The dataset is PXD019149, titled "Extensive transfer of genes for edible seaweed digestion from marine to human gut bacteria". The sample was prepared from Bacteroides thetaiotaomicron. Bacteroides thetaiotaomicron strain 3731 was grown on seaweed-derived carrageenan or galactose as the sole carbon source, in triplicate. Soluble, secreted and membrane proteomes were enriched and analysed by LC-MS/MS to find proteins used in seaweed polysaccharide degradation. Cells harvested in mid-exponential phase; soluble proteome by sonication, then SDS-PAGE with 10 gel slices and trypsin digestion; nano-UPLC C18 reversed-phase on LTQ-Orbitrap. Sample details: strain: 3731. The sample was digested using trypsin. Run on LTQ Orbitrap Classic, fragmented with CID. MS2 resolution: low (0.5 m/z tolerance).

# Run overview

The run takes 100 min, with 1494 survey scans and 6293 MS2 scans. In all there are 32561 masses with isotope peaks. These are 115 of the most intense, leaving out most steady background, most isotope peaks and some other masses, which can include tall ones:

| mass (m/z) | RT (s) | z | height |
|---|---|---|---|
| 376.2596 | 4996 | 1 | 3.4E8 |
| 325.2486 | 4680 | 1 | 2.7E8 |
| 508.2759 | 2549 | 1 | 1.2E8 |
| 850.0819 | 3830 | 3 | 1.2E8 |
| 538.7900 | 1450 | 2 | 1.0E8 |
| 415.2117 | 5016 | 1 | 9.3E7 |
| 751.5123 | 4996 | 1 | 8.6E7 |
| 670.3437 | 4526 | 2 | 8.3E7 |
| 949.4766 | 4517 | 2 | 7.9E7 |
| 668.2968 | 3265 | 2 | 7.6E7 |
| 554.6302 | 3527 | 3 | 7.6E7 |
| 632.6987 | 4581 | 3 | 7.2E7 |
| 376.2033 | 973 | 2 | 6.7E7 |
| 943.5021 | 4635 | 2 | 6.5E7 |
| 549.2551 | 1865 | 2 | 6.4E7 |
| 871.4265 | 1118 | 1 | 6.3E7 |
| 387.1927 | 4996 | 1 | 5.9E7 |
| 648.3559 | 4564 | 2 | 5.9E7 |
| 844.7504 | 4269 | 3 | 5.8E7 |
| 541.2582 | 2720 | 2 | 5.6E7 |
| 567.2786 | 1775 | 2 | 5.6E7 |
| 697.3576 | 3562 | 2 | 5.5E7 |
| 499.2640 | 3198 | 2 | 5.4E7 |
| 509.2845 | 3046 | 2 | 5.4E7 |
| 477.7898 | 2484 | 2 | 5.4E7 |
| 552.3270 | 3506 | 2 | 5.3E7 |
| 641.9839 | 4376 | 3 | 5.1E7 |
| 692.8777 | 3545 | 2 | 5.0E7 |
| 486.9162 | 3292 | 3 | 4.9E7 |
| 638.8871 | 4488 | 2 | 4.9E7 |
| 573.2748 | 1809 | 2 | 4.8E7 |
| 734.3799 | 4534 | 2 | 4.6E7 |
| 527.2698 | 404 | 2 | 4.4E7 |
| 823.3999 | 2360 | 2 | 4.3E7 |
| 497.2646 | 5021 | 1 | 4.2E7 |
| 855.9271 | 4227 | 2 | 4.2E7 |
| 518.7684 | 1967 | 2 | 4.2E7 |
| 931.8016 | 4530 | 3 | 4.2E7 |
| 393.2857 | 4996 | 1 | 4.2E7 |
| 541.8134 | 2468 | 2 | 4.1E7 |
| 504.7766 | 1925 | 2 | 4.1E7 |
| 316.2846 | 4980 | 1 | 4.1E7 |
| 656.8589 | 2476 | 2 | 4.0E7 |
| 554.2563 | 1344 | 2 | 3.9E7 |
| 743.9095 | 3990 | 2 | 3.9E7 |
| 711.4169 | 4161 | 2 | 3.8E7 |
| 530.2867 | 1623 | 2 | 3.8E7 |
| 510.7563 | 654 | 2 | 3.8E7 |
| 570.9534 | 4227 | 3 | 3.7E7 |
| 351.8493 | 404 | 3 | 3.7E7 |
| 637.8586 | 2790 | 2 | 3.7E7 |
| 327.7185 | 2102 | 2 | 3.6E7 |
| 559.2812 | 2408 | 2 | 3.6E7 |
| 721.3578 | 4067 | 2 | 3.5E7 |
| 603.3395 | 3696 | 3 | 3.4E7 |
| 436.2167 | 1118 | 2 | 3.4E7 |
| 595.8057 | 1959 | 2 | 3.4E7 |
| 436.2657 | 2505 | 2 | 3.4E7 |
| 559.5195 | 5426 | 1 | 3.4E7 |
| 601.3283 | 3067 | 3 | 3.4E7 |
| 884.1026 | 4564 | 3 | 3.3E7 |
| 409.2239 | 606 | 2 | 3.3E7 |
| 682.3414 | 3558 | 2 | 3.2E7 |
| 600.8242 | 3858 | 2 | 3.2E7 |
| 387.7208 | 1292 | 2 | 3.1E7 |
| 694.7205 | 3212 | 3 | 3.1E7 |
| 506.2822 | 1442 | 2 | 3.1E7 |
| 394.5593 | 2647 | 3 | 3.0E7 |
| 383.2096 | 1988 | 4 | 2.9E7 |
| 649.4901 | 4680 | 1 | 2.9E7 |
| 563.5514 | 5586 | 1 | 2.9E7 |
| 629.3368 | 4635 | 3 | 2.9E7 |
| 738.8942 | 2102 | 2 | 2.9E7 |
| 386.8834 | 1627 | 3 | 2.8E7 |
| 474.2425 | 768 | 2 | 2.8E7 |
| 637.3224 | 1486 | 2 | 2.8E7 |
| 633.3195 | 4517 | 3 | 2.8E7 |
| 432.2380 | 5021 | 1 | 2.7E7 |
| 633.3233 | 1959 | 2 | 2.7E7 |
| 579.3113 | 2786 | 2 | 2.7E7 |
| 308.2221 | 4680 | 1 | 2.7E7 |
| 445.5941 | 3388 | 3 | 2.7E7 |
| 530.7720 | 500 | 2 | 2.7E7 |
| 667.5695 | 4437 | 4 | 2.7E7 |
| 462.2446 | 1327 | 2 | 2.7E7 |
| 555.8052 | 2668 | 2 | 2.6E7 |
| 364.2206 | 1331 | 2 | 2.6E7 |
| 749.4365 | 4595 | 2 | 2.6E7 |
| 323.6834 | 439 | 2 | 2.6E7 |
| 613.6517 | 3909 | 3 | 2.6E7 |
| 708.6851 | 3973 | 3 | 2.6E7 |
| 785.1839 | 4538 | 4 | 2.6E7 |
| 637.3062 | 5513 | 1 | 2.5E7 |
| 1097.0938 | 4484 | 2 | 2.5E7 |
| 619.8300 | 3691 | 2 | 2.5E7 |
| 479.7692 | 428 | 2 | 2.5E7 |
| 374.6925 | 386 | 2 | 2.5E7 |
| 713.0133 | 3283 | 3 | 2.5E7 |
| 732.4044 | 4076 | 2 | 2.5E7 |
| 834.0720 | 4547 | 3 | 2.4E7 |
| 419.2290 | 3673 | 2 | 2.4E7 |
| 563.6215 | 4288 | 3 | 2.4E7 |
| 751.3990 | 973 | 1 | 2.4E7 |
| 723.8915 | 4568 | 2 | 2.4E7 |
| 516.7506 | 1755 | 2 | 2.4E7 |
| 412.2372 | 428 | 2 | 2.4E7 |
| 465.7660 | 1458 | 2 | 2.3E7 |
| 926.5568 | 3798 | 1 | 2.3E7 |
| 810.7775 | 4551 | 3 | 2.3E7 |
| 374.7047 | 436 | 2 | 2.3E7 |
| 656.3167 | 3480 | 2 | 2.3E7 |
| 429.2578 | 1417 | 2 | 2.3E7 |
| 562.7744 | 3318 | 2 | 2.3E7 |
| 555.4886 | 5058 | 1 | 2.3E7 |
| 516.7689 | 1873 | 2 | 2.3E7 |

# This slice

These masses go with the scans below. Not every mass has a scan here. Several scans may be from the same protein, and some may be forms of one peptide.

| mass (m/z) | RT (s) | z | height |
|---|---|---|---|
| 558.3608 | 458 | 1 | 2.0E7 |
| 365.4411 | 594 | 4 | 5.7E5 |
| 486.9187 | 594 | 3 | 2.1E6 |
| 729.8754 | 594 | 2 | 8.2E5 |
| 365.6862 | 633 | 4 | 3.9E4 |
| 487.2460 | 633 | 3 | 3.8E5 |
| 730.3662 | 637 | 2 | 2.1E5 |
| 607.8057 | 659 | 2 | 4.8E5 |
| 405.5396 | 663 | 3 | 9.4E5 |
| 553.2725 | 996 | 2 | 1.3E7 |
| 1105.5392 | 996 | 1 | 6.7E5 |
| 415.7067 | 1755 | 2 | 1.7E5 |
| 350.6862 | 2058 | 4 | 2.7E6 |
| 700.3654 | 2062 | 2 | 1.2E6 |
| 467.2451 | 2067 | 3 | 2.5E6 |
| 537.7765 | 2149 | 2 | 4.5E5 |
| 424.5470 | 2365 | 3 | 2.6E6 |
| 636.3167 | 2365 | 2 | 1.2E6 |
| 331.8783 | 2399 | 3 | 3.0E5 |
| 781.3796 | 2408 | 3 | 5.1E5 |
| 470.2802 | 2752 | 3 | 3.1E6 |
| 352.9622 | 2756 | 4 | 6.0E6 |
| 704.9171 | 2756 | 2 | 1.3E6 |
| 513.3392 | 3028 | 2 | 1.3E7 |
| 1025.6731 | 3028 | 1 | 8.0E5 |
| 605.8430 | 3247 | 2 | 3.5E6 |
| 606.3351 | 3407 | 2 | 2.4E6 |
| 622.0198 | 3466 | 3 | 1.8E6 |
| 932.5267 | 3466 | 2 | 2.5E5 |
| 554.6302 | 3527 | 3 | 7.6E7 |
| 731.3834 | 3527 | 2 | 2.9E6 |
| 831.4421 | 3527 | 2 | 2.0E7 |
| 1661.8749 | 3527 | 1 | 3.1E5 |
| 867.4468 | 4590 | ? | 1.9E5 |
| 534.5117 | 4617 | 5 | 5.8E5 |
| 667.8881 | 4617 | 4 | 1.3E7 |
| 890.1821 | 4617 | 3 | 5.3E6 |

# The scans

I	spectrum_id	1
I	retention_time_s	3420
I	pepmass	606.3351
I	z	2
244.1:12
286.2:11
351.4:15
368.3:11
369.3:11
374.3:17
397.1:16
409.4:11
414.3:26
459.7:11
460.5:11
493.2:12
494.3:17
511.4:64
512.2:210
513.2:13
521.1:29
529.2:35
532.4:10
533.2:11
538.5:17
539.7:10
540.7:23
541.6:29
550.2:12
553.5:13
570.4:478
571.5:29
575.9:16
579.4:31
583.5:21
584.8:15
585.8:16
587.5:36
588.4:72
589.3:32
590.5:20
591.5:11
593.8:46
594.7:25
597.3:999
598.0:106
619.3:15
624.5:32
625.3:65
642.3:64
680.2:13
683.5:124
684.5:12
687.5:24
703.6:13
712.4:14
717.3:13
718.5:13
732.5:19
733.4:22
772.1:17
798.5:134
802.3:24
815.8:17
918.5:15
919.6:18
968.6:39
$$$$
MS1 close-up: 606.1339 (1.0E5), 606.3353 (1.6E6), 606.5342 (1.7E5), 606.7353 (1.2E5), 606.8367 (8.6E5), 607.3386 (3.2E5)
Fragment annotation: 570.4 is y5, 683.5 is y6 +I, 798.5 is y7 +D, 968.6 is y9 +GL, 414.3 is b4, 529.2 is b5 +D, 642.3 is b6 +I, 512.2 is b5-NH3, 625.3 is b6-NH3, 597.3 is precursor-H2O++, 513.2 is b5-NH3 isotope, 571.5 is y5 isotope, 684.5 is y6 isotope
Best candidate: QN[Deamidated]GLDIPVNLK
Estimated confidence: 0.95
From: Membrane protein (BatF92_40000, A0A679HTW0)

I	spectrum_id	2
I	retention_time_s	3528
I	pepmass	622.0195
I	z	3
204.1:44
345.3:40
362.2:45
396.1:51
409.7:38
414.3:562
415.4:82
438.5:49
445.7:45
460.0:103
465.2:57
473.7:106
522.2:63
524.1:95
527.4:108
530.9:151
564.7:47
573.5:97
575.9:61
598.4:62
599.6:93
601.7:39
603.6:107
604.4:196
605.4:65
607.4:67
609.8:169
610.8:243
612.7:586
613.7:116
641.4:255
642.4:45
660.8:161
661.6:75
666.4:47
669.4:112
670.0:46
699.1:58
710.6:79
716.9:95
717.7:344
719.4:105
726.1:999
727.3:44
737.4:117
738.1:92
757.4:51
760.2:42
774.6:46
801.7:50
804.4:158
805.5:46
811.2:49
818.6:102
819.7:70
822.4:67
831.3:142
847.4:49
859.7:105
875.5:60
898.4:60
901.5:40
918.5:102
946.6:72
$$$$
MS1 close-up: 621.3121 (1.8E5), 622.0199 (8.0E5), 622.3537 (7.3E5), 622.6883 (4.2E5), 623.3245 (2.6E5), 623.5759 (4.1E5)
Fragment annotation: 204.1 is y2 +GK, 414.3 is y4 +PL, 527.4 is y5 +I, 641.4 is y6 +N, 804.4 is y7 +Y, 918.5 is y8 +N, 460.0 is y8++, 524.1 is y10++ +GA, 573.5 is y11++ +V, 719.4 is b6, 818.6 is b7 +V, 875.5 is b8 +G, 438.5 is b8++, 946.6 is b9 +A, 473.7 is b9++, 530.9 is b10++ +N, 612.7 is b11++ +Y, 669.4 is b12++ +N, 726.1 is b13++ +I, 774.6 is b14++ +P, 831.3 is b15++ +L, 859.7 is b16++ +G, 901.5 is y8-NH3, 603.6 is b11-H2O++, 660.8 is b12-NH3++ or b12-H2O++, 415.4 is y4 isotope, 642.4 is y6 isotope, 805.5 is y7 isotope
Best candidate: LLNHLQVGANYNIPLGK
Estimated confidence: 0.99
From: Membrane protein (BatF92_40000, A0A679HTW0)

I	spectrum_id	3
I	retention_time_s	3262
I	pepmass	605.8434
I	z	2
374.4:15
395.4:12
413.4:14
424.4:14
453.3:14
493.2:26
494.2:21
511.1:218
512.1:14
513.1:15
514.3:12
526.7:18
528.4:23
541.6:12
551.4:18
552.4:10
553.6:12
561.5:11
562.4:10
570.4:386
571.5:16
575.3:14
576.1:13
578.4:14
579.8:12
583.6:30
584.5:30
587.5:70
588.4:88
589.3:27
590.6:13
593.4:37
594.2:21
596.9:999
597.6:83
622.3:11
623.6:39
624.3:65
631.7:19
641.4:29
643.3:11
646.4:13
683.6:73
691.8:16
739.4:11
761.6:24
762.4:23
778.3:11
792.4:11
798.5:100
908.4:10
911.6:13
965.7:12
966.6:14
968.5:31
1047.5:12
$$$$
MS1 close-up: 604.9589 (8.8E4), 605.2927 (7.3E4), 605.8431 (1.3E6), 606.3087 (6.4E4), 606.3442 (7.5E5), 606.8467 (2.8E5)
Relative to scan 1, the neutral mass is about 0.98 Da lighter. Recurring here: scan 1's y5, y6, y7 and y9.
Fragment annotation: 570.4 is y5, 683.6 is y6 +I, 798.5 is y7 +D, 968.5 is y9 +GL, 528.4 is b5, 641.4 is b6 +I, 511.1 is b5-NH3, 624.3 is b6-NH3, 596.9 is precursor-H2O++, 512.1 is b5-NH3 isotope, 571.5 is y5 isotope
Best candidate: QNGLDIPVNLK
Estimated confidence: 0.99
From: Membrane protein (BatF92_40000, A0A679HTW0)

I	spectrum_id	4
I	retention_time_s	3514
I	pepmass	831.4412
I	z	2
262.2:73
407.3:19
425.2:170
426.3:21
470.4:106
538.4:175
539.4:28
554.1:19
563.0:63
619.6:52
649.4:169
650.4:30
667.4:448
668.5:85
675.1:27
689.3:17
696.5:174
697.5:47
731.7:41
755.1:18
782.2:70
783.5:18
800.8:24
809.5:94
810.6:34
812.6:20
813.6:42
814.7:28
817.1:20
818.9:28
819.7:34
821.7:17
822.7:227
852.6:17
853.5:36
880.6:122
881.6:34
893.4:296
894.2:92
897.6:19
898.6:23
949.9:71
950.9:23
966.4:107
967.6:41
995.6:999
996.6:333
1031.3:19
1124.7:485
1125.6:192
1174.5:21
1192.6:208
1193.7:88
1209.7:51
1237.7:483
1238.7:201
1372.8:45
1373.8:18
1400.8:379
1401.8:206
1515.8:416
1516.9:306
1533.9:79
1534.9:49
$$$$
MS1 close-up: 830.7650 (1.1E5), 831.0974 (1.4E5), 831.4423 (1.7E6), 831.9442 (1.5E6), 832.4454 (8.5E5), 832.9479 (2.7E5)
Fragment annotation: 262.2 is y2 +DK, 425.2 is y3 +Y, 538.4 is y4 +L, 667.4 is y5 +E, 853.5 is y7 +AD, 966.4 is y8 +L, 1192.6 is y10 +PE, 675.1 is y11++ +R, 731.7 is y12++ +I, 470.4 is b4, 696.5 is b6 +PE, 809.5 is b7 +L, 880.6 is b8 +A, 995.6 is b9 +D, 1124.7 is b10 +E, 563.0 is b10++, 1237.7 is b11 +L, 1400.8 is b12 +Y, 1515.8 is b13 +D, 407.3 is y3-H2O, 649.4 is y5-H2O, 1174.5 is y10-H2O, 1209.7 is a11, 1372.8 is a12, 822.7 is precursor-H2O++, 426.3 is y3 isotope, 697.5 is b6 isotope, 810.6 is b7 isotope, 881.6 is b8 isotope, 996.6 is b9 isotope, 1125.6 is b10 isotope, 1193.7 is y10 isotope, 1238.7 is b11 isotope, 1401.8 is b12 isotope, 1516.9 is b13 isotope
Best candidate: SLIRPELADELYDK
Estimated confidence: 0.99
From: AraC family transcriptional regulator (BatF92_31980, A0A0P0F2J8)

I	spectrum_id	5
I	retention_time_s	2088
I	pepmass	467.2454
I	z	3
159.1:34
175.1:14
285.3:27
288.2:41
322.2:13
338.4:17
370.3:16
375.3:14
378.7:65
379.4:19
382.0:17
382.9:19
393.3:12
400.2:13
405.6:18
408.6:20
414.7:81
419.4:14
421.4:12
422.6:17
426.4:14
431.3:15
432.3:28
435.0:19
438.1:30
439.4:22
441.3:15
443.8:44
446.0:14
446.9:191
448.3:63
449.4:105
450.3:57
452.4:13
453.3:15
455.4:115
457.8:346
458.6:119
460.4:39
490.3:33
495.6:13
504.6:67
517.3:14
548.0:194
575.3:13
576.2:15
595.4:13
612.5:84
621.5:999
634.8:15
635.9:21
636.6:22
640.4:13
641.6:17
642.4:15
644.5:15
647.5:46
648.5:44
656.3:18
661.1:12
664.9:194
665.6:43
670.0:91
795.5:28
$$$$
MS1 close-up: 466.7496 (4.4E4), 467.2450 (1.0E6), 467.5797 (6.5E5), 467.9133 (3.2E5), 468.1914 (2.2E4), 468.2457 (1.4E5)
Fragment annotation: 446.9 is y7++, 504.6 is y8++ +D, 548.0 is y9++ +S, 621.5 is y10++ +F, 414.7 is y10+++, 664.9 is y11++ +S, 159.1 is b2 +AS, 612.5 is y10-H2O++, 288.2 is b3-H2O
Best candidate: ASFSDVKENFKK
Estimated confidence: 0.99
From: Membrane protein (BatF92_40000, A0A679HTW0)

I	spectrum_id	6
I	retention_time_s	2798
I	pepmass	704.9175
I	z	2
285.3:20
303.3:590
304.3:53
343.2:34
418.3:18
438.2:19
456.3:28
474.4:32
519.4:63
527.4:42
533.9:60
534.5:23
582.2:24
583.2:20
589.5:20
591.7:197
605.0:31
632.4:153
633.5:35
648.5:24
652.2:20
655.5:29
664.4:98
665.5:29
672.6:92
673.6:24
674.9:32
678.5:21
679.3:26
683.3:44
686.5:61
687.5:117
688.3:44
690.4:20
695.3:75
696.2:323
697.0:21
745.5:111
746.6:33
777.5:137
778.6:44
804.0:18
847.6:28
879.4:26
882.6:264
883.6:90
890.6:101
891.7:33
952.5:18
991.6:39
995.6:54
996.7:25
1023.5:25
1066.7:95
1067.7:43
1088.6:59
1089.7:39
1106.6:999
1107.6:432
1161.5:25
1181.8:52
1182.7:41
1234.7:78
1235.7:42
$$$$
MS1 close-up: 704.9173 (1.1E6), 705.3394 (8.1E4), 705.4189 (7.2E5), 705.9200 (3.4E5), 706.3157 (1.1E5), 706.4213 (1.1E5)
Fragment annotation: 303.3 is y2 +KR, 418.3 is y3 +D, 519.4 is y4 +T, 632.4 is y5 +L, 745.5 is y6 +L, 882.6 is y7 +H, 995.6 is y8 +L, 1066.7 is y9 +A, 533.9 is y9++, 1181.8 is y10 +D, 591.7 is y10++, 655.5 is y11++ +K, 343.2 is b3 +VKD, 527.4 is b5 +AL, 664.4 is b6 +H, 777.5 is b7 +L, 890.6 is b8 +L, 991.6 is b9 +T, 1106.6 is b10 +D, 1234.7 is b11 +K, 285.3 is y2-H2O, 1088.6 is b10-H2O, 696.2 is precursor-H2O++, 633.5 is y5 isotope, 665.5 is b6 isotope, 746.6 is y6 isotope, 778.6 is b7 isotope, 883.6 is y7 isotope, 891.7 is b8 isotope, 996.7 is y8 isotope, 1067.7 is y9 isotope, 1107.6 is b10 isotope, 1182.7 is y10 isotope, 1235.7 is b11 isotope
Best candidate: VKDALHLLTDKR
Estimated confidence: 0.99
From: AraC family transcriptional regulator (BatF92_31980, A0A0P0F2J8)

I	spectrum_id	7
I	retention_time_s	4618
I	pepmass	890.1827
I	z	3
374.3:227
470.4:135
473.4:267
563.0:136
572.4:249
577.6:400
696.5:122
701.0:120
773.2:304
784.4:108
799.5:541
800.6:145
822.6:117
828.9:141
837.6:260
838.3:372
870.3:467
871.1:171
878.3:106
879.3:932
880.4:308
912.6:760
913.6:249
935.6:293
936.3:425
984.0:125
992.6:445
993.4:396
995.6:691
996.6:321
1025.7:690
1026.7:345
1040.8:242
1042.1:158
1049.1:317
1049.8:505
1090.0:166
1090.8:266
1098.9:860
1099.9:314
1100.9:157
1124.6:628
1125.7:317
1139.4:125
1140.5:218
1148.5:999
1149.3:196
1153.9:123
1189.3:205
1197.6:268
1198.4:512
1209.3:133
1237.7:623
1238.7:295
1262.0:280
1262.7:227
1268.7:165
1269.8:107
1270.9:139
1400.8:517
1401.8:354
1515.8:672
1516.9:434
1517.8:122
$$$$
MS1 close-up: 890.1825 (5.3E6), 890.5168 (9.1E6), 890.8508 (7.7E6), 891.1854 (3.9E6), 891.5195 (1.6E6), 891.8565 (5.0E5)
Relative to scan 4, this peptide measures about 1006.66 Da heavier. The peaks in common include that scan's b4, b6, b9, b10, b10++, b11, b12 and b13. Moved by the same mass: that scan's y2 to 1268.7 (y11 here).
Fragment annotation: 374.3 is y3 +VQK, 473.4 is y4 +V, 572.4 is y5 +V, 799.5 is y7 +NI, 912.6 is y8 +L, 1025.7 is y9 +I, 1153.9 is y10 +K, 577.6 is y10++, 1268.7 is y11 +D, 773.2 is y13++ +LY, 837.6 is y14++ +E, 470.4 is b4, 696.5 is b6 +PE, 995.6 is b9 +LAD, 1124.6 is b10 +E, 563.0 is b10++, 1237.7 is b11 +L, 1400.8 is b12 +Y, 701.0 is b12++, 1515.8 is b13 +D, 822.6 is b14++ +K, 879.3 is b15++ +I, 935.6 is b16++ +L, 992.6 is b17++ +N, 1049.1 is b18++ +I, 1098.9 is b19++ +V, 1148.5 is b20++ +V, 1197.6 is b21++ +V, 1262.0 is b22++ +Q, 800.6 is y7 isotope, 913.6 is y8 isotope, 996.6 is b9 isotope, 1026.7 is y9 isotope, 1125.7 is b10 isotope, 1238.7 is b11 isotope, 1269.8 is y11 isotope, 1401.8 is b12 isotope, 1516.9 is b13 isotope
Best candidate: SLIRPELADELYDKILNIVVVQK
Estimated confidence: 0.99
From: AraC family transcriptional regulator (BatF92_31980, A0A0P0F2J8)

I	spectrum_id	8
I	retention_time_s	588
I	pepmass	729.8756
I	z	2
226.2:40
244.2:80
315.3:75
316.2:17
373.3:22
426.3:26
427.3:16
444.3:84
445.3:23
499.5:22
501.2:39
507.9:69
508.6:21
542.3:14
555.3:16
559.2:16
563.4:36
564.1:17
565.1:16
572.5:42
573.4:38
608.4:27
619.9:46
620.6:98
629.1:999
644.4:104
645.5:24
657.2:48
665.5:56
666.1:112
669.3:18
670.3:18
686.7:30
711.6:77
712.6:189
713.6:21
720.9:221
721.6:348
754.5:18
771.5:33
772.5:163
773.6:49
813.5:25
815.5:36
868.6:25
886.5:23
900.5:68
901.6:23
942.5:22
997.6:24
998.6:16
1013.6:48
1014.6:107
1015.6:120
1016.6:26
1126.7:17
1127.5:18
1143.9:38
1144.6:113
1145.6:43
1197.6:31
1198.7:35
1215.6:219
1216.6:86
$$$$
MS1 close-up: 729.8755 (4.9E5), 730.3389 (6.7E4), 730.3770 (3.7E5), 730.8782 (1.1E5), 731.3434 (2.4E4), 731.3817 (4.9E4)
Fragment annotation: 244.2 is y2 +PK, 315.3 is y3 +A, 444.3 is y4 +E, 644.4 is y6 +AE, 772.5 is y7 +K, 900.5 is y8 +K, 1014.6 is y9 +N, 507.9 is y9++, 572.5 is y10++ +E, 629.1 is y11++ +L, 445.3 is b4, 815.5 is b7 +NKK, 886.5 is b8 +A, 1015.6 is b9 +E, 1144.6 is b10 +E, 1215.6 is b11 +A, 226.2 is y2-H2O, 426.3 is y4-H2O, 754.5 is y7-H2O, 669.3 is b6-H2O, 868.6 is b8-H2O, 1127.5 is b10-NH3, 1197.6 is b11-H2O, 1198.7 is b11-NH3, 720.9 is precursor-H2O++, 645.5 is y6 isotope, 773.6 is y7 isotope, 901.6 is y8 isotope, 1016.6 is b9 isotope, 1145.6 is b10 isotope, 1216.6 is b11 isotope
Best candidate: SDLENKKAEEAPK
Estimated confidence: 0.99
From: AraC family transcriptional regulator (BatF92_31980, A0A0P0F2J8)

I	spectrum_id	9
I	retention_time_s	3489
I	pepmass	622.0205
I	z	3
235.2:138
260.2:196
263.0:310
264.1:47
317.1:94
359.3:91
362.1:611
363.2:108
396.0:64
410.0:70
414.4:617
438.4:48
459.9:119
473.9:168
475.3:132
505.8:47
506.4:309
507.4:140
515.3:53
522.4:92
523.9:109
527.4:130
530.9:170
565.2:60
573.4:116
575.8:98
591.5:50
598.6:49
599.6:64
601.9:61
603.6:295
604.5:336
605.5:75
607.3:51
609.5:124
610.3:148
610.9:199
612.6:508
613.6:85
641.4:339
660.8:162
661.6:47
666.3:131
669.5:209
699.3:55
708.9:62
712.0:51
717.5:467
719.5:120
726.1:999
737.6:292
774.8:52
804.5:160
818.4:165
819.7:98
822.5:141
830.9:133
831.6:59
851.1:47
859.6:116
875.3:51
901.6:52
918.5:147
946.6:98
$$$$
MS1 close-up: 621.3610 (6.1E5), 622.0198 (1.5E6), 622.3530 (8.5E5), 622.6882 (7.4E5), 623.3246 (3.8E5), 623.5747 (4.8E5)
The same precursor as scan 2. Recurring here: scan 2's b16++, y4, y5, y6, y7, y8, y8++ and y10++.
Fragment annotation: 414.4 is y4, 527.4 is y5 +I, 641.4 is y6 +N, 804.5 is y7 +Y, 918.5 is y8 +N, 459.9 is y8++, 523.9 is y10++ +GA, 591.5 is b5, 719.5 is b6 +Q, 818.4 is b7 +V, 438.4 is b8++ +G, 946.6 is b9 +A, 473.9 is b9++, 530.9 is b10++ +N, 612.6 is b11++ +Y, 669.5 is b12++ +N, 726.1 is b13++ +I, 830.9 is b15++ +PL, 859.6 is b16++ +G, 603.6 is b11-H2O++, 573.4 is b5-H2O or y11++
Best candidate: LLNHLQVGANYNIPLGK
Estimated confidence: 0.99
From: Membrane protein (BatF92_40000, A0A679HTW0)

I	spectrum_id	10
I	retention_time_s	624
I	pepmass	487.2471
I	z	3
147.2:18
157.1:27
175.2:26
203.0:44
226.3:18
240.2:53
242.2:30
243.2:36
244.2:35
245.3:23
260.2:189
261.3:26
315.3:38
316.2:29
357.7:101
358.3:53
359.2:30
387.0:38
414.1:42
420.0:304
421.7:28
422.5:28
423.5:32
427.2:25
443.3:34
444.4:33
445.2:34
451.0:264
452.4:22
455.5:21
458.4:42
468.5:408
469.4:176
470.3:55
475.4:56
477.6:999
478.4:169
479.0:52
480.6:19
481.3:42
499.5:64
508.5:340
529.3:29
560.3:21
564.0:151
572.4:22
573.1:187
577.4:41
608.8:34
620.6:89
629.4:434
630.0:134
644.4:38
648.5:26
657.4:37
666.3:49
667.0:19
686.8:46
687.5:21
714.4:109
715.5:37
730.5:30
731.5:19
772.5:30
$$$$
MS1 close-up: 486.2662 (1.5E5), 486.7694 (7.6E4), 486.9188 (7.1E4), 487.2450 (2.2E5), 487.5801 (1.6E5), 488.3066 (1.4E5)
Compared with scan 8, the neutral mass is about 0.98 Da heavier. Shared peaks include scan 8's b4, y3, y6, y7 and y11++.
Fragment annotation: 147.2 is y1 +K, 315.3 is y3 +AP, 644.4 is y6 +AEE, 772.5 is y7 +K, 451.0 is y8++ +K, 508.5 is y9++ +N[Deamidated], 629.4 is y11++ +LE, 420.0 is y11+++, 203.0 is b2 +SD, 445.2 is b4 +LE, 560.3 is b5 +N[Deamidated], 564.0 is y10-H2O++, 620.6 is y11-H2O++ or y11-NH3++
Best candidate: SDLEN[Deamidated]KKAEEAPK
Estimated confidence: 0.98
From: AraC family transcriptional regulator (BatF92_31980, A0A0P0F2J8)

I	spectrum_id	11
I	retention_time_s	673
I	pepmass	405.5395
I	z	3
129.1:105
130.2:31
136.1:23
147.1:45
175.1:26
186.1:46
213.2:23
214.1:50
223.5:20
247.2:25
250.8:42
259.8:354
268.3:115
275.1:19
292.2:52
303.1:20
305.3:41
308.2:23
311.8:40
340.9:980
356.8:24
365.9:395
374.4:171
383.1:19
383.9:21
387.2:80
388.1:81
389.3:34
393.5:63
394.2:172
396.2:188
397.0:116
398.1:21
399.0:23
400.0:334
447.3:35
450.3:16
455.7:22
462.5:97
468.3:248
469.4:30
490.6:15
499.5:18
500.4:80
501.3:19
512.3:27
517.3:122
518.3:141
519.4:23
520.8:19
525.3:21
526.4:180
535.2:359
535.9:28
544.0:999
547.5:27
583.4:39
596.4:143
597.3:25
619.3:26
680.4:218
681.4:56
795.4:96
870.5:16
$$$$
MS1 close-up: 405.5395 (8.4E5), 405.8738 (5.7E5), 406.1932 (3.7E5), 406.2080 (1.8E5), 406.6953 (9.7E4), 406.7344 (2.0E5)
Fragment annotation: 147.1 is y1 +K, 305.3 is y3 +SA, 468.3 is y4 +Y, 583.4 is y5 +D, 680.4 is y6 +P, 340.9 is y6++, 795.4 is y7 +D, 462.5 is y8++ +K, 544.0 is y9++ +Y, 268.3 is b4++, 374.4 is b6++ +PD, 455.7 is b7++ +Y, 129.1 is y1-H2O, 517.3 is b4-H2O, 518.3 is b4-NH3, 535.2 is b4 or b9++, 400.0 is precursor-H2O+++, 136.1 is Y immonium, 469.4 is y4 isotope, 519.4 is b4-NH3 isotope, 681.4 is y6 isotope
Best candidate: KYKDPDYSAK
Estimated confidence: 0.99
From: AraC family transcriptional regulator (BatF92_31980, A0A0P0F2J8)

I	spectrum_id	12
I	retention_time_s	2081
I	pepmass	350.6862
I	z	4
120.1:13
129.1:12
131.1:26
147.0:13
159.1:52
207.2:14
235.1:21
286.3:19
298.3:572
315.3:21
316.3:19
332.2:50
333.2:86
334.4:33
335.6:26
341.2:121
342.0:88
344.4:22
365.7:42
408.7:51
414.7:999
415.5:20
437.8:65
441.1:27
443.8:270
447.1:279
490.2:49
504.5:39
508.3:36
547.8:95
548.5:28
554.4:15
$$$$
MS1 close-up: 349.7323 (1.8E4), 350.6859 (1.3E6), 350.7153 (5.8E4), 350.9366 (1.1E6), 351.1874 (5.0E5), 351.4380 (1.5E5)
Same neutral mass as scan 5, in a different charge state and at about the same time. The peaks in common include scan 5's b2, y7++, y8++, y9++ and y10+++.
Fragment annotation: 333.2 is y5++, 447.1 is y7++ +VK, 298.3 is y7+++, 504.5 is y8++ +D, 547.8 is y9++ +S, 414.7 is y10+++ +F, 443.8 is y11+++ +S, 159.1 is b2 +AS, 508.3 is b5 +FSD, 131.1 is a2
Best candidate: ASFSDVKENFKK
Estimated confidence: 0.99
From: Membrane protein (BatF92_40000, A0A679HTW0)

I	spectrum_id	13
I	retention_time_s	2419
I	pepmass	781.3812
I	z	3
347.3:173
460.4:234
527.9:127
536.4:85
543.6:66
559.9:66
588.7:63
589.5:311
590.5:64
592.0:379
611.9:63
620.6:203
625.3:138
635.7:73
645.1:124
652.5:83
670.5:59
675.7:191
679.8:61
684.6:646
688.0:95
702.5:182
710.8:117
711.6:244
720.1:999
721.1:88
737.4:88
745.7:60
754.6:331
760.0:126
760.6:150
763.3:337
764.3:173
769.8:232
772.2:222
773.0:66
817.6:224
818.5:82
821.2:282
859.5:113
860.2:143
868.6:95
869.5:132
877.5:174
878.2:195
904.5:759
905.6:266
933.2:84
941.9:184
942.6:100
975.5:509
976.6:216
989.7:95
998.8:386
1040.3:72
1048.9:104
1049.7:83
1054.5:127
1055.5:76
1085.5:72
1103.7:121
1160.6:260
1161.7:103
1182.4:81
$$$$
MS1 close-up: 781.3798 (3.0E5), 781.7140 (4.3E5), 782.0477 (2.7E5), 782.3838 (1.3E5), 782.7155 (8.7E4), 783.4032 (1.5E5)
Fragment annotation: 347.3 is y3 +TAR, 460.4 is y4 +I, 589.5 is y5 +E, 702.5 is y6 +I, 817.6 is y7 +D, 904.5 is y8 +S, 975.5 is y9 +A, 1103.7 is y10 +Q, 1160.6 is y11 +G, 645.1 is y12++ +Q, 737.4 is y15++ +GGA, 859.5 is y17++ +PM[Oxidation], 625.3 is b5, 869.5 is b7 +PM[Oxidation], 1054.5 is b10 +GGA, 527.9 is b10++, 592.0 is b11++ +Q, 620.6 is b12++ +G, 684.6 is b13++ +Q, 720.1 is b14++ +A, 763.3 is b15++ +S, 821.2 is b16++ +D, 877.5 is b17++ +I, 941.9 is b18++ +E, 998.8 is b19++ +I, 754.6 is b15-H2O++, 868.6 is b17-H2O++, 933.2 is b18-H2O++, 989.7 is b19-H2O++, 1048.9 is y20++ or b20++, 590.5 is y5 isotope, 818.5 is y7 isotope, 905.6 is y8 isotope, 976.6 is y9 isotope, 1055.5 is b10 isotope, 1161.7 is y11 isotope
Best candidate: VM[Oxidation]IHQPM[Oxidation]GGAQGQASDIEITAR
Estimated confidence: 0.98
From: ATP-dependent Clp protease proteolytic subunit (clpP, Q8A129)

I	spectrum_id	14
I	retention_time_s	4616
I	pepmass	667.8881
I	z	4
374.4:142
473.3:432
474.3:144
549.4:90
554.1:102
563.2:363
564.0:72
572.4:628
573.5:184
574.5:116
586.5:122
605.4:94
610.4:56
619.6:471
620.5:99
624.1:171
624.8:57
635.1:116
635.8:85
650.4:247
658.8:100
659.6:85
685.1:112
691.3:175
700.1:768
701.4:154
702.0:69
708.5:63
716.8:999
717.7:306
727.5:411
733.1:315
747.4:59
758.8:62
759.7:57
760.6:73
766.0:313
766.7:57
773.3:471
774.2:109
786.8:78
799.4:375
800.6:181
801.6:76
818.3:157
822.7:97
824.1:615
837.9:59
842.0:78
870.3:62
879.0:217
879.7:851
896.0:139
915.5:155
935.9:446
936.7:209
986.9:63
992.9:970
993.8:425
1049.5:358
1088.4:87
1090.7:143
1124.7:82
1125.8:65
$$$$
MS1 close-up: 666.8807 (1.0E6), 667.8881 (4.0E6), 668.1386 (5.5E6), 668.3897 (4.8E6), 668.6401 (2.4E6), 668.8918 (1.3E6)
Same neutral mass as scan 7, in a different charge state and at about the same time. Recurring here: that scan's b17++, b18++, y3, y4, y5, y7, y13++ and y14++.
Fragment annotation: 374.4 is y3 +VQK, 473.3 is y4 +V, 572.4 is y5 +V, 799.4 is y7 +NI, 635.1 is y11++, 716.8 is y12++ +Y, 773.3 is y13++ +L, 837.9 is y14++ +E, 658.8 is y17+++ +LAD, 1124.7 is b10, 563.2 is b10++, 619.6 is b11++ +L, 822.7 is b14++ +YDK, 879.0 is b15++ +I, 586.5 is b15+++, 935.9 is b16++ +L, 992.9 is b17++ +N, 1049.5 is b18++ +I, 733.1 is b19+++ +V, 766.0 is b20+++ +V, 549.4 is b5-H2O, 610.4 is b11-H2O++, 474.3 is y4 isotope, 573.5 is y5 isotope, 1125.8 is b10 isotope
Best candidate: SLIRPELADELYDKILNIVVVQK
Estimated confidence: 0.99
From: AraC family transcriptional regulator (BatF92_31980, A0A0P0F2J8)

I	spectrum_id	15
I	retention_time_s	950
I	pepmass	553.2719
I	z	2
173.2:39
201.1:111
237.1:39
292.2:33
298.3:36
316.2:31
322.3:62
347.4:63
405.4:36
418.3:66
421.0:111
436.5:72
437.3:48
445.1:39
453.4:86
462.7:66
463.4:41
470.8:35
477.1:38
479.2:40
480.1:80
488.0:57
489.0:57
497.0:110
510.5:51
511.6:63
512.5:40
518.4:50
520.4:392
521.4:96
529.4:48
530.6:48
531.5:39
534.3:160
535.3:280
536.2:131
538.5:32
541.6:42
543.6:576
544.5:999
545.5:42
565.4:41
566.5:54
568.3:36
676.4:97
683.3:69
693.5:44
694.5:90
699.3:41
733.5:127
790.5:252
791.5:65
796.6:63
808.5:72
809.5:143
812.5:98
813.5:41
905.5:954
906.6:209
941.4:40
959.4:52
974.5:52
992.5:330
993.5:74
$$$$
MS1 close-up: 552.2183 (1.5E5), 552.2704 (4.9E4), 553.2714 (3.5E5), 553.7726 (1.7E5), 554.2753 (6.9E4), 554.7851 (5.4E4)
Fragment annotation: 347.4 is y3 +TVK, 418.3 is y4 +A, 676.4 is y6 +EE, 733.5 is y7 +G, 790.5 is y8 +G, 905.5 is y9 +D, 453.4 is y9++, 992.5 is y10 +S, 497.0 is y10++, 201.1 is b2 +IS, 316.2 is b3 +D, 959.4 is b10, 529.4 is y5-H2O, 974.5 is y10-H2O, 298.3 is b3-H2O, 941.4 is b10-H2O, 173.2 is a2, 544.5 is precursor-H2O++, 791.5 is y8 isotope, 906.6 is y9 isotope, 993.5 is y10 isotope
Best candidate: ISDGGEEATVK
Estimated confidence: 0.99
From: Membrane protein (BatF92_40000, A0A679HTW0)

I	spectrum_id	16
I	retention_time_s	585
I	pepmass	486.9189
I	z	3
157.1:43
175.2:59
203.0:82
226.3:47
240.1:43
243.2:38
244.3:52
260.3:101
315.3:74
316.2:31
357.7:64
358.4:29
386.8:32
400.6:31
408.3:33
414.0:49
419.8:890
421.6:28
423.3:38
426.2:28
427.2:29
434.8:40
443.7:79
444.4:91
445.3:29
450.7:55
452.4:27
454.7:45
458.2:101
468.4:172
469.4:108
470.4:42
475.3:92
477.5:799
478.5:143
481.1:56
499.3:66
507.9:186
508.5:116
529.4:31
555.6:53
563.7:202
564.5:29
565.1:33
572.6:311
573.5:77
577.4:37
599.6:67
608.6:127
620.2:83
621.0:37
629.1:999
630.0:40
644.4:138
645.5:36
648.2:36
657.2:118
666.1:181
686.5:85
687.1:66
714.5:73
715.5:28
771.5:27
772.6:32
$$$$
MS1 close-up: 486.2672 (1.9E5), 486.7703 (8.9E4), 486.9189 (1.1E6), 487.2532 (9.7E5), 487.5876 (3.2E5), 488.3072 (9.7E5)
Same neutral mass as scan 8, in a different charge state and at about the same time. The peaks in common include scan 8's y2, y3, y4, y6, y7, y9++, y10++ and y11++.
Fragment annotation: 244.3 is y2 +PK, 315.3 is y3 +A, 444.4 is y4 +E, 644.4 is y6 +AE, 772.6 is y7 +K, 507.9 is y9++ +NK, 572.6 is y10++ +E, 629.1 is y11++ +L, 419.8 is y11+++, 686.5 is y12++ +D, 458.2 is y12+++, 203.0 is b2 +SD, 608.6 is b11++, 657.2 is b12++ +P, 175.2 is a2, 645.5 is y6 isotope
Best candidate: SDLENKKAEEAPK
Estimated confidence: 0.99
From: AraC family transcriptional regulator (BatF92_31980, A0A0P0F2J8)

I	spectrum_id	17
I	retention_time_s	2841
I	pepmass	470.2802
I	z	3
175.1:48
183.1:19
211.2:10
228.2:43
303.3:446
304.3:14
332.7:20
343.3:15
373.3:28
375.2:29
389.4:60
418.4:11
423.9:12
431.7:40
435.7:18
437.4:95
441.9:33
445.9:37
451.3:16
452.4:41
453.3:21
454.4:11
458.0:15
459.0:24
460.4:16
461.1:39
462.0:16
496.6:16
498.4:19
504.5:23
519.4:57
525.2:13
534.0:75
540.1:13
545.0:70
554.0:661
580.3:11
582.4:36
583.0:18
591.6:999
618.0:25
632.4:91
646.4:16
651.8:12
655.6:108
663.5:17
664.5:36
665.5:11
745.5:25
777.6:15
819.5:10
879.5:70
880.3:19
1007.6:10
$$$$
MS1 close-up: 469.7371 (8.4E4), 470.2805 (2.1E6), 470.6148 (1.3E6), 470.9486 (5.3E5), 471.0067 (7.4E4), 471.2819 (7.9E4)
Same neutral mass as scan 6, at another charge. The peaks in common include that scan's b6, y2, y4, y5, y6, y9++, y10++ and y11++.
Fragment annotation: 175.1 is y1 +R, 303.3 is y2 +K, 519.4 is y4 +TD, 632.4 is y5 +L, 745.5 is y6 +L, 373.3 is y6++, 441.9 is y7++ +H, 534.0 is y9++ +AL, 591.6 is y10++ +D, 655.6 is y11++ +K, 228.2 is b2 +VK, 664.5 is b6, 389.4 is b7++ +L, 445.9 is b8++ +L, 554.0 is b10++ +TD, 618.0 is b11++ +K, 582.4 is y10-H2O++, 545.0 is b10-H2O++, 437.4 is y11+++ or b8-NH3++, 665.5 is b6 isotope
Best candidate: VKDALHLLTDKR
Estimated confidence: 0.99
From: AraC family transcriptional regulator (BatF92_31980, A0A0P0F2J8)

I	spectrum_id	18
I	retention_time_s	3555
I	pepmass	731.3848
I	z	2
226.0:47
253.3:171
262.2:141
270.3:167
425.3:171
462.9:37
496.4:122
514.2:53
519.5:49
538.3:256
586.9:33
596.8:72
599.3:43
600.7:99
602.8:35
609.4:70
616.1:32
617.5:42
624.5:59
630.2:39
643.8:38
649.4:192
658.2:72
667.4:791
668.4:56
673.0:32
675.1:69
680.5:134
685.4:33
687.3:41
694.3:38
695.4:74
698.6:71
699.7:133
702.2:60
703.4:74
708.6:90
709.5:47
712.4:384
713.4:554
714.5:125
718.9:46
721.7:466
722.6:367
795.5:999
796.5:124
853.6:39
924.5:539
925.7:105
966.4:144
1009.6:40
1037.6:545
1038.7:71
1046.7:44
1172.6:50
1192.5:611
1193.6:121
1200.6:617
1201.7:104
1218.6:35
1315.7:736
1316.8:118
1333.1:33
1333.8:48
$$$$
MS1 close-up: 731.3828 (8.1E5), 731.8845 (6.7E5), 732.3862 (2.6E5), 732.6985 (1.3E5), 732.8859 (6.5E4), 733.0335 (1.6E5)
Relative to scan 4, the neutral mass is about 200.11 Da lighter. The two peak together, so the shorter may have broken off the longer in the ion source. Shared peaks include that scan's y2, y3, y4, y5, y7, y8, y10 and y11++. Shifted by that mass: scan 4's b4 to 270.3 (b2 here), b6 to 496.4 (b4 here), b7 to 609.4 (b5 here), b8 to 680.5 (b6 here), b9 to 795.5 (b7 here).
Fragment annotation: 262.2 is y2 +DK, 425.3 is y3 +Y, 538.3 is y4 +L, 667.4 is y5 +E, 853.6 is y7 +AD, 966.4 is y8 +L, 1192.5 is y10 +PE, 596.8 is y10++, 675.1 is y11++ +R, 270.3 is b2 +IR, 496.4 is b4 +PE, 609.4 is b5 +L, 680.5 is b6 +A, 795.5 is b7 +D, 924.5 is b8 +E, 1037.6 is b9 +L, 1200.6 is b10 +Y, 1315.7 is b11 +D, 649.4 is y5-H2O, 253.3 is b2-NH3, 1009.6 is a9, 1172.6 is a10, 668.4 is y5 isotope, 796.5 is b7 isotope, 925.7 is b8 isotope, 1038.7 is b9 isotope, 1193.6 is y10 isotope, 1201.7 is b10 isotope, 1316.8 is b11 isotope
Best candidate: IRPELADELYDK
Estimated confidence: 0.99
From: AraC family transcriptional regulator (BatF92_31980, A0A0P0F2J8)

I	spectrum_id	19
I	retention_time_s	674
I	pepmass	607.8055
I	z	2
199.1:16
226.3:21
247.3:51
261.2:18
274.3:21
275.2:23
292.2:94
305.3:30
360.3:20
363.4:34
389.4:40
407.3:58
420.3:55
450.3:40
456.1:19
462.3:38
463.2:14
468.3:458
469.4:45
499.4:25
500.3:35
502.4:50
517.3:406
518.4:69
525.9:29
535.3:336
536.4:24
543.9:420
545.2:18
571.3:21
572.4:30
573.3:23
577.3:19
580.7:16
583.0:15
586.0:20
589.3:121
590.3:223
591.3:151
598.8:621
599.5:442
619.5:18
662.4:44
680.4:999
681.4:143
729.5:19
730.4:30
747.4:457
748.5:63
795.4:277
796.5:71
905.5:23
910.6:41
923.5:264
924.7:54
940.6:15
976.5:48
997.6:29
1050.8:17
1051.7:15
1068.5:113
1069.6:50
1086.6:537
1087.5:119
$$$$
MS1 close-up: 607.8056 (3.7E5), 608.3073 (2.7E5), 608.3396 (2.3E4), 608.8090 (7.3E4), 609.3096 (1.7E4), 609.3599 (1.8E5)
Same neutral mass as scan 11, in a different charge state and at about the same time. Recurring here: scan 11's y3, y4, y6, y7, y8++ and y9++.
Fragment annotation: 305.3 is y3 +SAK, 468.3 is y4 +Y, 680.4 is y6 +PD, 795.4 is y7 +D, 923.5 is y8 +K, 462.3 is y8++, 1086.6 is y9 +Y, 543.9 is y9++, 292.2 is b2 +KY, 420.3 is b3 +K, 535.3 is b4 +D, 747.4 is b6 +PD, 910.6 is b7 +Y, 997.6 is b8 +S, 1068.5 is b9 +A, 450.3 is y4-H2O, 662.4 is y6-H2O, 905.5 is y8-H2O, 274.3 is b2-H2O, 275.2 is b2-NH3, 517.3 is b4-H2O, 730.4 is b6-NH3, 598.8 is precursor-H2O++, 469.4 is y4 isotope, 536.4 is b4 isotope, 681.4 is y6 isotope, 748.5 is b6 isotope, 796.5 is y7 isotope, 924.7 is y8 isotope, 1069.6 is b9 isotope, 1087.5 is y9 isotope
Best candidate: KYKDPDYSAK
Estimated confidence: 0.99
From: AraC family transcriptional regulator (BatF92_31980, A0A0P0F2J8)

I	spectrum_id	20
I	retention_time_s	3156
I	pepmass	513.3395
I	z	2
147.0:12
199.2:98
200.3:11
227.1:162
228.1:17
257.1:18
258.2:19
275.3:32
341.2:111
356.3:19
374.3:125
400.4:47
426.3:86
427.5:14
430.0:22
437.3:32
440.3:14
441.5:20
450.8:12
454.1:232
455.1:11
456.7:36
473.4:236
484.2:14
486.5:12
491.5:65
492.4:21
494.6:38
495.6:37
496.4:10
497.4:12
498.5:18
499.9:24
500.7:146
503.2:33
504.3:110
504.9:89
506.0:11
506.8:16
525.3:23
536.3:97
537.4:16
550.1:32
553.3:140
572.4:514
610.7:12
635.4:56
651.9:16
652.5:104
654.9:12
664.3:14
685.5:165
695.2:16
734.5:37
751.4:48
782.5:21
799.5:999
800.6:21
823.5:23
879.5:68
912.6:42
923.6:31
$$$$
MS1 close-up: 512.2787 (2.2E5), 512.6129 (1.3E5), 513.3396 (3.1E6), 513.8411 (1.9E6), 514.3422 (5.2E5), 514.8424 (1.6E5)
Relative to scan 14, the neutral mass is about 1642.86 Da lighter. Shared peaks include that scan's y3, y4, y5 and y7.
Fragment annotation: 275.3 is y2 +QK, 374.3 is y3 +V, 473.4 is y4 +V, 572.4 is y5 +V, 685.5 is y6 +I, 799.5 is y7 +N, 400.4 is y7++, 912.6 is y8 +L, 456.7 is y8++, 227.1 is b2 +IL, 341.2 is b3 +N, 454.1 is b4 +I, 553.3 is b5 +V, 652.5 is b6 +V, 751.4 is b7 +V, 879.5 is b8 +Q, 782.5 is y7-NH3, 437.3 is b4-NH3, 536.3 is b5-NH3, 635.4 is b6-NH3, 734.5 is b7-NH3, 199.2 is a2, 426.3 is a4, 525.3 is a5, 504.3 is precursor-H2O++, 455.1 is b4 isotope, 537.4 is b5-NH3 isotope, 800.6 is y7 isotope
Best candidate: ILNIVVVQK
Estimated confidence: 0.99
From: AraC family transcriptional regulator (BatF92_31980, A0A0P0F2J8)

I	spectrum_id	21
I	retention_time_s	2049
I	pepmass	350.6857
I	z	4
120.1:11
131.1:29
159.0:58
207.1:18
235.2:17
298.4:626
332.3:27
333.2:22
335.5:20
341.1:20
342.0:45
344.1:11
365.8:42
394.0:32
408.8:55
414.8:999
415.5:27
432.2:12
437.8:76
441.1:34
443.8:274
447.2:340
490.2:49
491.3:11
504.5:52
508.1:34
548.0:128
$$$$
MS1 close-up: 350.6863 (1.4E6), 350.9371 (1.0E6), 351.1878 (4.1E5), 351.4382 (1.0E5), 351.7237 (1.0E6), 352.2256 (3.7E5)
Same neutral mass as scan 5, at another charge. The peaks in common include that scan's b2, y7++, y8++, y9++ and y10+++.
Fragment annotation: 447.2 is y7++, 298.4 is y7+++, 504.5 is y8++ +D, 548.0 is y9++ +S, 414.8 is y10+++ +F, 443.8 is y11+++ +S, 159.0 is b2 +AS, 508.1 is b5 +FSD, 131.1 is a2, 120.1 is F immonium
Best candidate: ASFSDVKENFKK
Estimated confidence: 0.99
From: Membrane protein (BatF92_40000, A0A679HTW0)

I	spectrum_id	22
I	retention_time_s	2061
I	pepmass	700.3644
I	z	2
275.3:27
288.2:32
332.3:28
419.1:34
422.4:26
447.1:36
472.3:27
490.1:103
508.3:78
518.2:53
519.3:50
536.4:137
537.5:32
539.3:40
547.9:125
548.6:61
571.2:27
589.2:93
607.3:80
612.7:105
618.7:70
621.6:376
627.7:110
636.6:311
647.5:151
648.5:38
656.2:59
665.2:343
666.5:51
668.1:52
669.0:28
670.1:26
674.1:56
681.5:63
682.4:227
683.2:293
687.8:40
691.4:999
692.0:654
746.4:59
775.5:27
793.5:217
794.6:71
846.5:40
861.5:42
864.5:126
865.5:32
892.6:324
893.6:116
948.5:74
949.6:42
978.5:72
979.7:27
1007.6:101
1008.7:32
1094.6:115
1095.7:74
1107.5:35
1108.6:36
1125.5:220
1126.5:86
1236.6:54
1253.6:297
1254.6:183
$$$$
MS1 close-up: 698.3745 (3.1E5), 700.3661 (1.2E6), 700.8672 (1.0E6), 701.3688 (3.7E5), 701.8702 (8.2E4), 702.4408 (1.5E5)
Fragment annotation: 275.3 is y2 +KK, 422.4 is y3 +F, 536.4 is y4 +N, 793.5 is y6 +KE, 892.6 is y7 +V, 1007.6 is y8 +D, 1094.6 is y9 +S, 547.9 is y9++, 621.6 is y10++ +F, 508.3 is b5, 607.3 is b6 +V, 864.5 is b8 +KE, 978.5 is b9 +N, 1125.5 is b10 +F, 1253.6 is b11 +K, 775.5 is y6-H2O, 288.2 is b3-H2O, 589.2 is b6-H2O, 846.5 is b8-H2O, 1107.5 is b10-H2O, 1108.6 is b10-NH3, 1236.6 is b11-NH3, 490.1 is b5-H2O or b9++, 665.2 is y11++ or y5, 691.4 is precursor-H2O++, 537.5 is y4 isotope, 794.6 is y6 isotope, 865.5 is b8 isotope, 893.6 is y7 isotope, 979.7 is b9 isotope, 1008.7 is y8 isotope, 1095.7 is y9 isotope, 1126.5 is b10 isotope, 1254.6 is b11 isotope
Best candidate: ASFSDVKENFKK
Estimated confidence: 0.99
From: Membrane protein (BatF92_40000, A0A679HTW0)

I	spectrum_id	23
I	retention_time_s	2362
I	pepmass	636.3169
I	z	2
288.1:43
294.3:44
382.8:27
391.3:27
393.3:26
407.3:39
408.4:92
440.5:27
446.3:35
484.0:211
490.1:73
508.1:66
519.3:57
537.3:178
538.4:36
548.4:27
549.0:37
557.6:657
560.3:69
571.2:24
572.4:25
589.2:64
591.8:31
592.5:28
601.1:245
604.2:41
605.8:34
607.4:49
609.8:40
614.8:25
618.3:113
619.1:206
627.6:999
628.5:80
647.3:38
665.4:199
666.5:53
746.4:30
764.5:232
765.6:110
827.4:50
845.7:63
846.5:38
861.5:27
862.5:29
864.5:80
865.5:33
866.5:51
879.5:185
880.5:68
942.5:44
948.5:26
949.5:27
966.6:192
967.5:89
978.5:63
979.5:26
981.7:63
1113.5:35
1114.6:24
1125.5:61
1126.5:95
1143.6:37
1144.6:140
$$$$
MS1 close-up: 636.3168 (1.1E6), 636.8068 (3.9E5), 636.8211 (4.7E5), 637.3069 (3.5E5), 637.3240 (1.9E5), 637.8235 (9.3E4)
Against scan 22, the neutral mass is about 128.10 Da lighter. The peaks in common include that scan's b6, b8, b9 and b10. Shifted by that mass: scan 22's y3 to 294.3 (y2 here), y4 to 408.4 (y3 here), y6 to 665.4 (y5 here), y7 to 764.5 (y6 here), y8 to 879.5 (y7 here).
Fragment annotation: 294.3 is y2 +FK, 408.4 is y3 +N, 537.3 is y4 +E, 665.4 is y5 +K, 764.5 is y6 +V, 382.8 is y6++, 879.5 is y7 +D, 966.6 is y8 +S, 484.0 is y8++, 1113.5 is y9 +F, 557.6 is y9++, 601.1 is y10++ +S, 393.3 is b4, 607.4 is b6 +DV, 864.5 is b8 +KE, 978.5 is b9 +N, 1125.5 is b10 +F, 391.3 is y3-NH3, 519.3 is y4-H2O, 647.3 is y5-H2O, 746.4 is y6-H2O, 861.5 is y7-H2O, 862.5 is y7-NH3, 948.5 is y8-H2O, 949.5 is y8-NH3, 288.1 is b3-H2O, 627.6 is precursor-H2O++, 538.4 is y4 isotope, 666.5 is y5 isotope, 765.6 is y6 isotope, 865.5 is b8 isotope, 880.5 is y7 isotope, 967.5 is y8 isotope, 979.5 is b9 isotope, 1114.6 is y9 isotope
Best candidate: ASFSDVKENFK
Estimated confidence: 0.99
From: Membrane protein (BatF92_40000, A0A679HTW0)

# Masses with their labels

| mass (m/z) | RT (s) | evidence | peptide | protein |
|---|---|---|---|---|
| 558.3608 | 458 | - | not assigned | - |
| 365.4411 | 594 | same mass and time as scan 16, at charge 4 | SDLENKKAEEAPK | AraC family transcriptional regulator (A0A0P0F2J8) |
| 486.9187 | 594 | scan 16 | SDLENKKAEEAPK | AraC family transcriptional regulator (A0A0P0F2J8) |
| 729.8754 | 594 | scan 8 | SDLENKKAEEAPK | AraC family transcriptional regulator (A0A0P0F2J8) |
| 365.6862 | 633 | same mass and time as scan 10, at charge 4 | SDLEN[Deamidated]KKAEEAPK | AraC family transcriptional regulator (A0A0P0F2J8) |
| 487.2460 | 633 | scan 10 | SDLEN[Deamidated]KKAEEAPK | AraC family transcriptional regulator (A0A0P0F2J8) |
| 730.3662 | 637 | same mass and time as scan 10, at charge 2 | SDLEN[Deamidated]KKAEEAPK | AraC family transcriptional regulator (A0A0P0F2J8) |
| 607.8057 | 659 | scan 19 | KYKDPDYSAK | AraC family transcriptional regulator (A0A0P0F2J8) |
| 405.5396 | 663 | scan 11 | KYKDPDYSAK | AraC family transcriptional regulator (A0A0P0F2J8) |
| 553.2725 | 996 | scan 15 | ISDGGEEATVK | Membrane protein (A0A679HTW0) |
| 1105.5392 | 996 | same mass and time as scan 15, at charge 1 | ISDGGEEATVK | Membrane protein (A0A679HTW0) |
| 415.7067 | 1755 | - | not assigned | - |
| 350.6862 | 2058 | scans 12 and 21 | ASFSDVKENFKK | Membrane protein (A0A679HTW0) |
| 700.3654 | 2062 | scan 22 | ASFSDVKENFKK | Membrane protein (A0A679HTW0) |
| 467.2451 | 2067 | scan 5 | ASFSDVKENFKK | Membrane protein (A0A679HTW0) |
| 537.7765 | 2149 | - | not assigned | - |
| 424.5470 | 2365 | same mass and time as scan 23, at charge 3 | ASFSDVKENFK | Membrane protein (A0A679HTW0) |
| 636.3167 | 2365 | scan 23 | ASFSDVKENFK | Membrane protein (A0A679HTW0) |
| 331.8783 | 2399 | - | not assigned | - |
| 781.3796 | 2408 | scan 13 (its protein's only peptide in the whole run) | VM[Oxidation]IHQPM[Oxidation]GGAQGQASDIEITAR | clpP (rests on one peptide) |
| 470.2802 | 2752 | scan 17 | VKDALHLLTDKR | AraC family transcriptional regulator (A0A0P0F2J8) |
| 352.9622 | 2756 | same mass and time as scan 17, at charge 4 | VKDALHLLTDKR | AraC family transcriptional regulator (A0A0P0F2J8) |
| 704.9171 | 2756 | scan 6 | VKDALHLLTDKR | AraC family transcriptional regulator (A0A0P0F2J8) |
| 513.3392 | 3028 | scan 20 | ILNIVVVQK | AraC family transcriptional regulator (A0A0P0F2J8) |
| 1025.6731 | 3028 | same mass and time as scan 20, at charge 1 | ILNIVVVQK | AraC family transcriptional regulator (A0A0P0F2J8) |
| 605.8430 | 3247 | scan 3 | QNGLDIPVNLK | Membrane protein (A0A679HTW0) |
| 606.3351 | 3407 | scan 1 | QN[Deamidated]GLDIPVNLK | Membrane protein (A0A679HTW0) |
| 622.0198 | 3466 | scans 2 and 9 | LLNHLQVGANYNIPLGK | Membrane protein (A0A679HTW0) |
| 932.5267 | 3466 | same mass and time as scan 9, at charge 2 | LLNHLQVGANYNIPLGK | Membrane protein (A0A679HTW0) |
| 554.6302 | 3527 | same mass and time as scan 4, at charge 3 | SLIRPELADELYDK | AraC family transcriptional regulator (A0A0P0F2J8) |
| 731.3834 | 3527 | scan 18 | IRPELADELYDK | AraC family transcriptional regulator (A0A0P0F2J8) |
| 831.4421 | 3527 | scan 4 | SLIRPELADELYDK | AraC family transcriptional regulator (A0A0P0F2J8) |
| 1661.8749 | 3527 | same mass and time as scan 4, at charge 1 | SLIRPELADELYDK | AraC family transcriptional regulator (A0A0P0F2J8) |
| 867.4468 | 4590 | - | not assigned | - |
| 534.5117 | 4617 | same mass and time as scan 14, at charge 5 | SLIRPELADELYDKILNIVVVQK | AraC family transcriptional regulator (A0A0P0F2J8) |
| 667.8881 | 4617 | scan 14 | SLIRPELADELYDKILNIVVVQK | AraC family transcriptional regulator (A0A0P0F2J8) |
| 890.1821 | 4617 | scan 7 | SLIRPELADELYDKILNIVVVQK | AraC family transcriptional regulator (A0A0P0F2J8) |

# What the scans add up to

- Scans 1, 2, 3, 5, 9, 12, 15, 21, 22 and 23: 5 peptides of Membrane protein (BatF92_40000, A0A679HTW0). These scans cover residues 37-48, 84-105 and 156-172 of its 196 residues.
- Scans 4, 6, 7, 8, 10, 11, 14, 16, 17, 18, 19 and 20: 7 peptides of AraC family transcriptional regulator (BatF92_31980, A0A0P0F2J8). These scans cover residues 2-14, 32-64 and 98-109 of its 154 residues.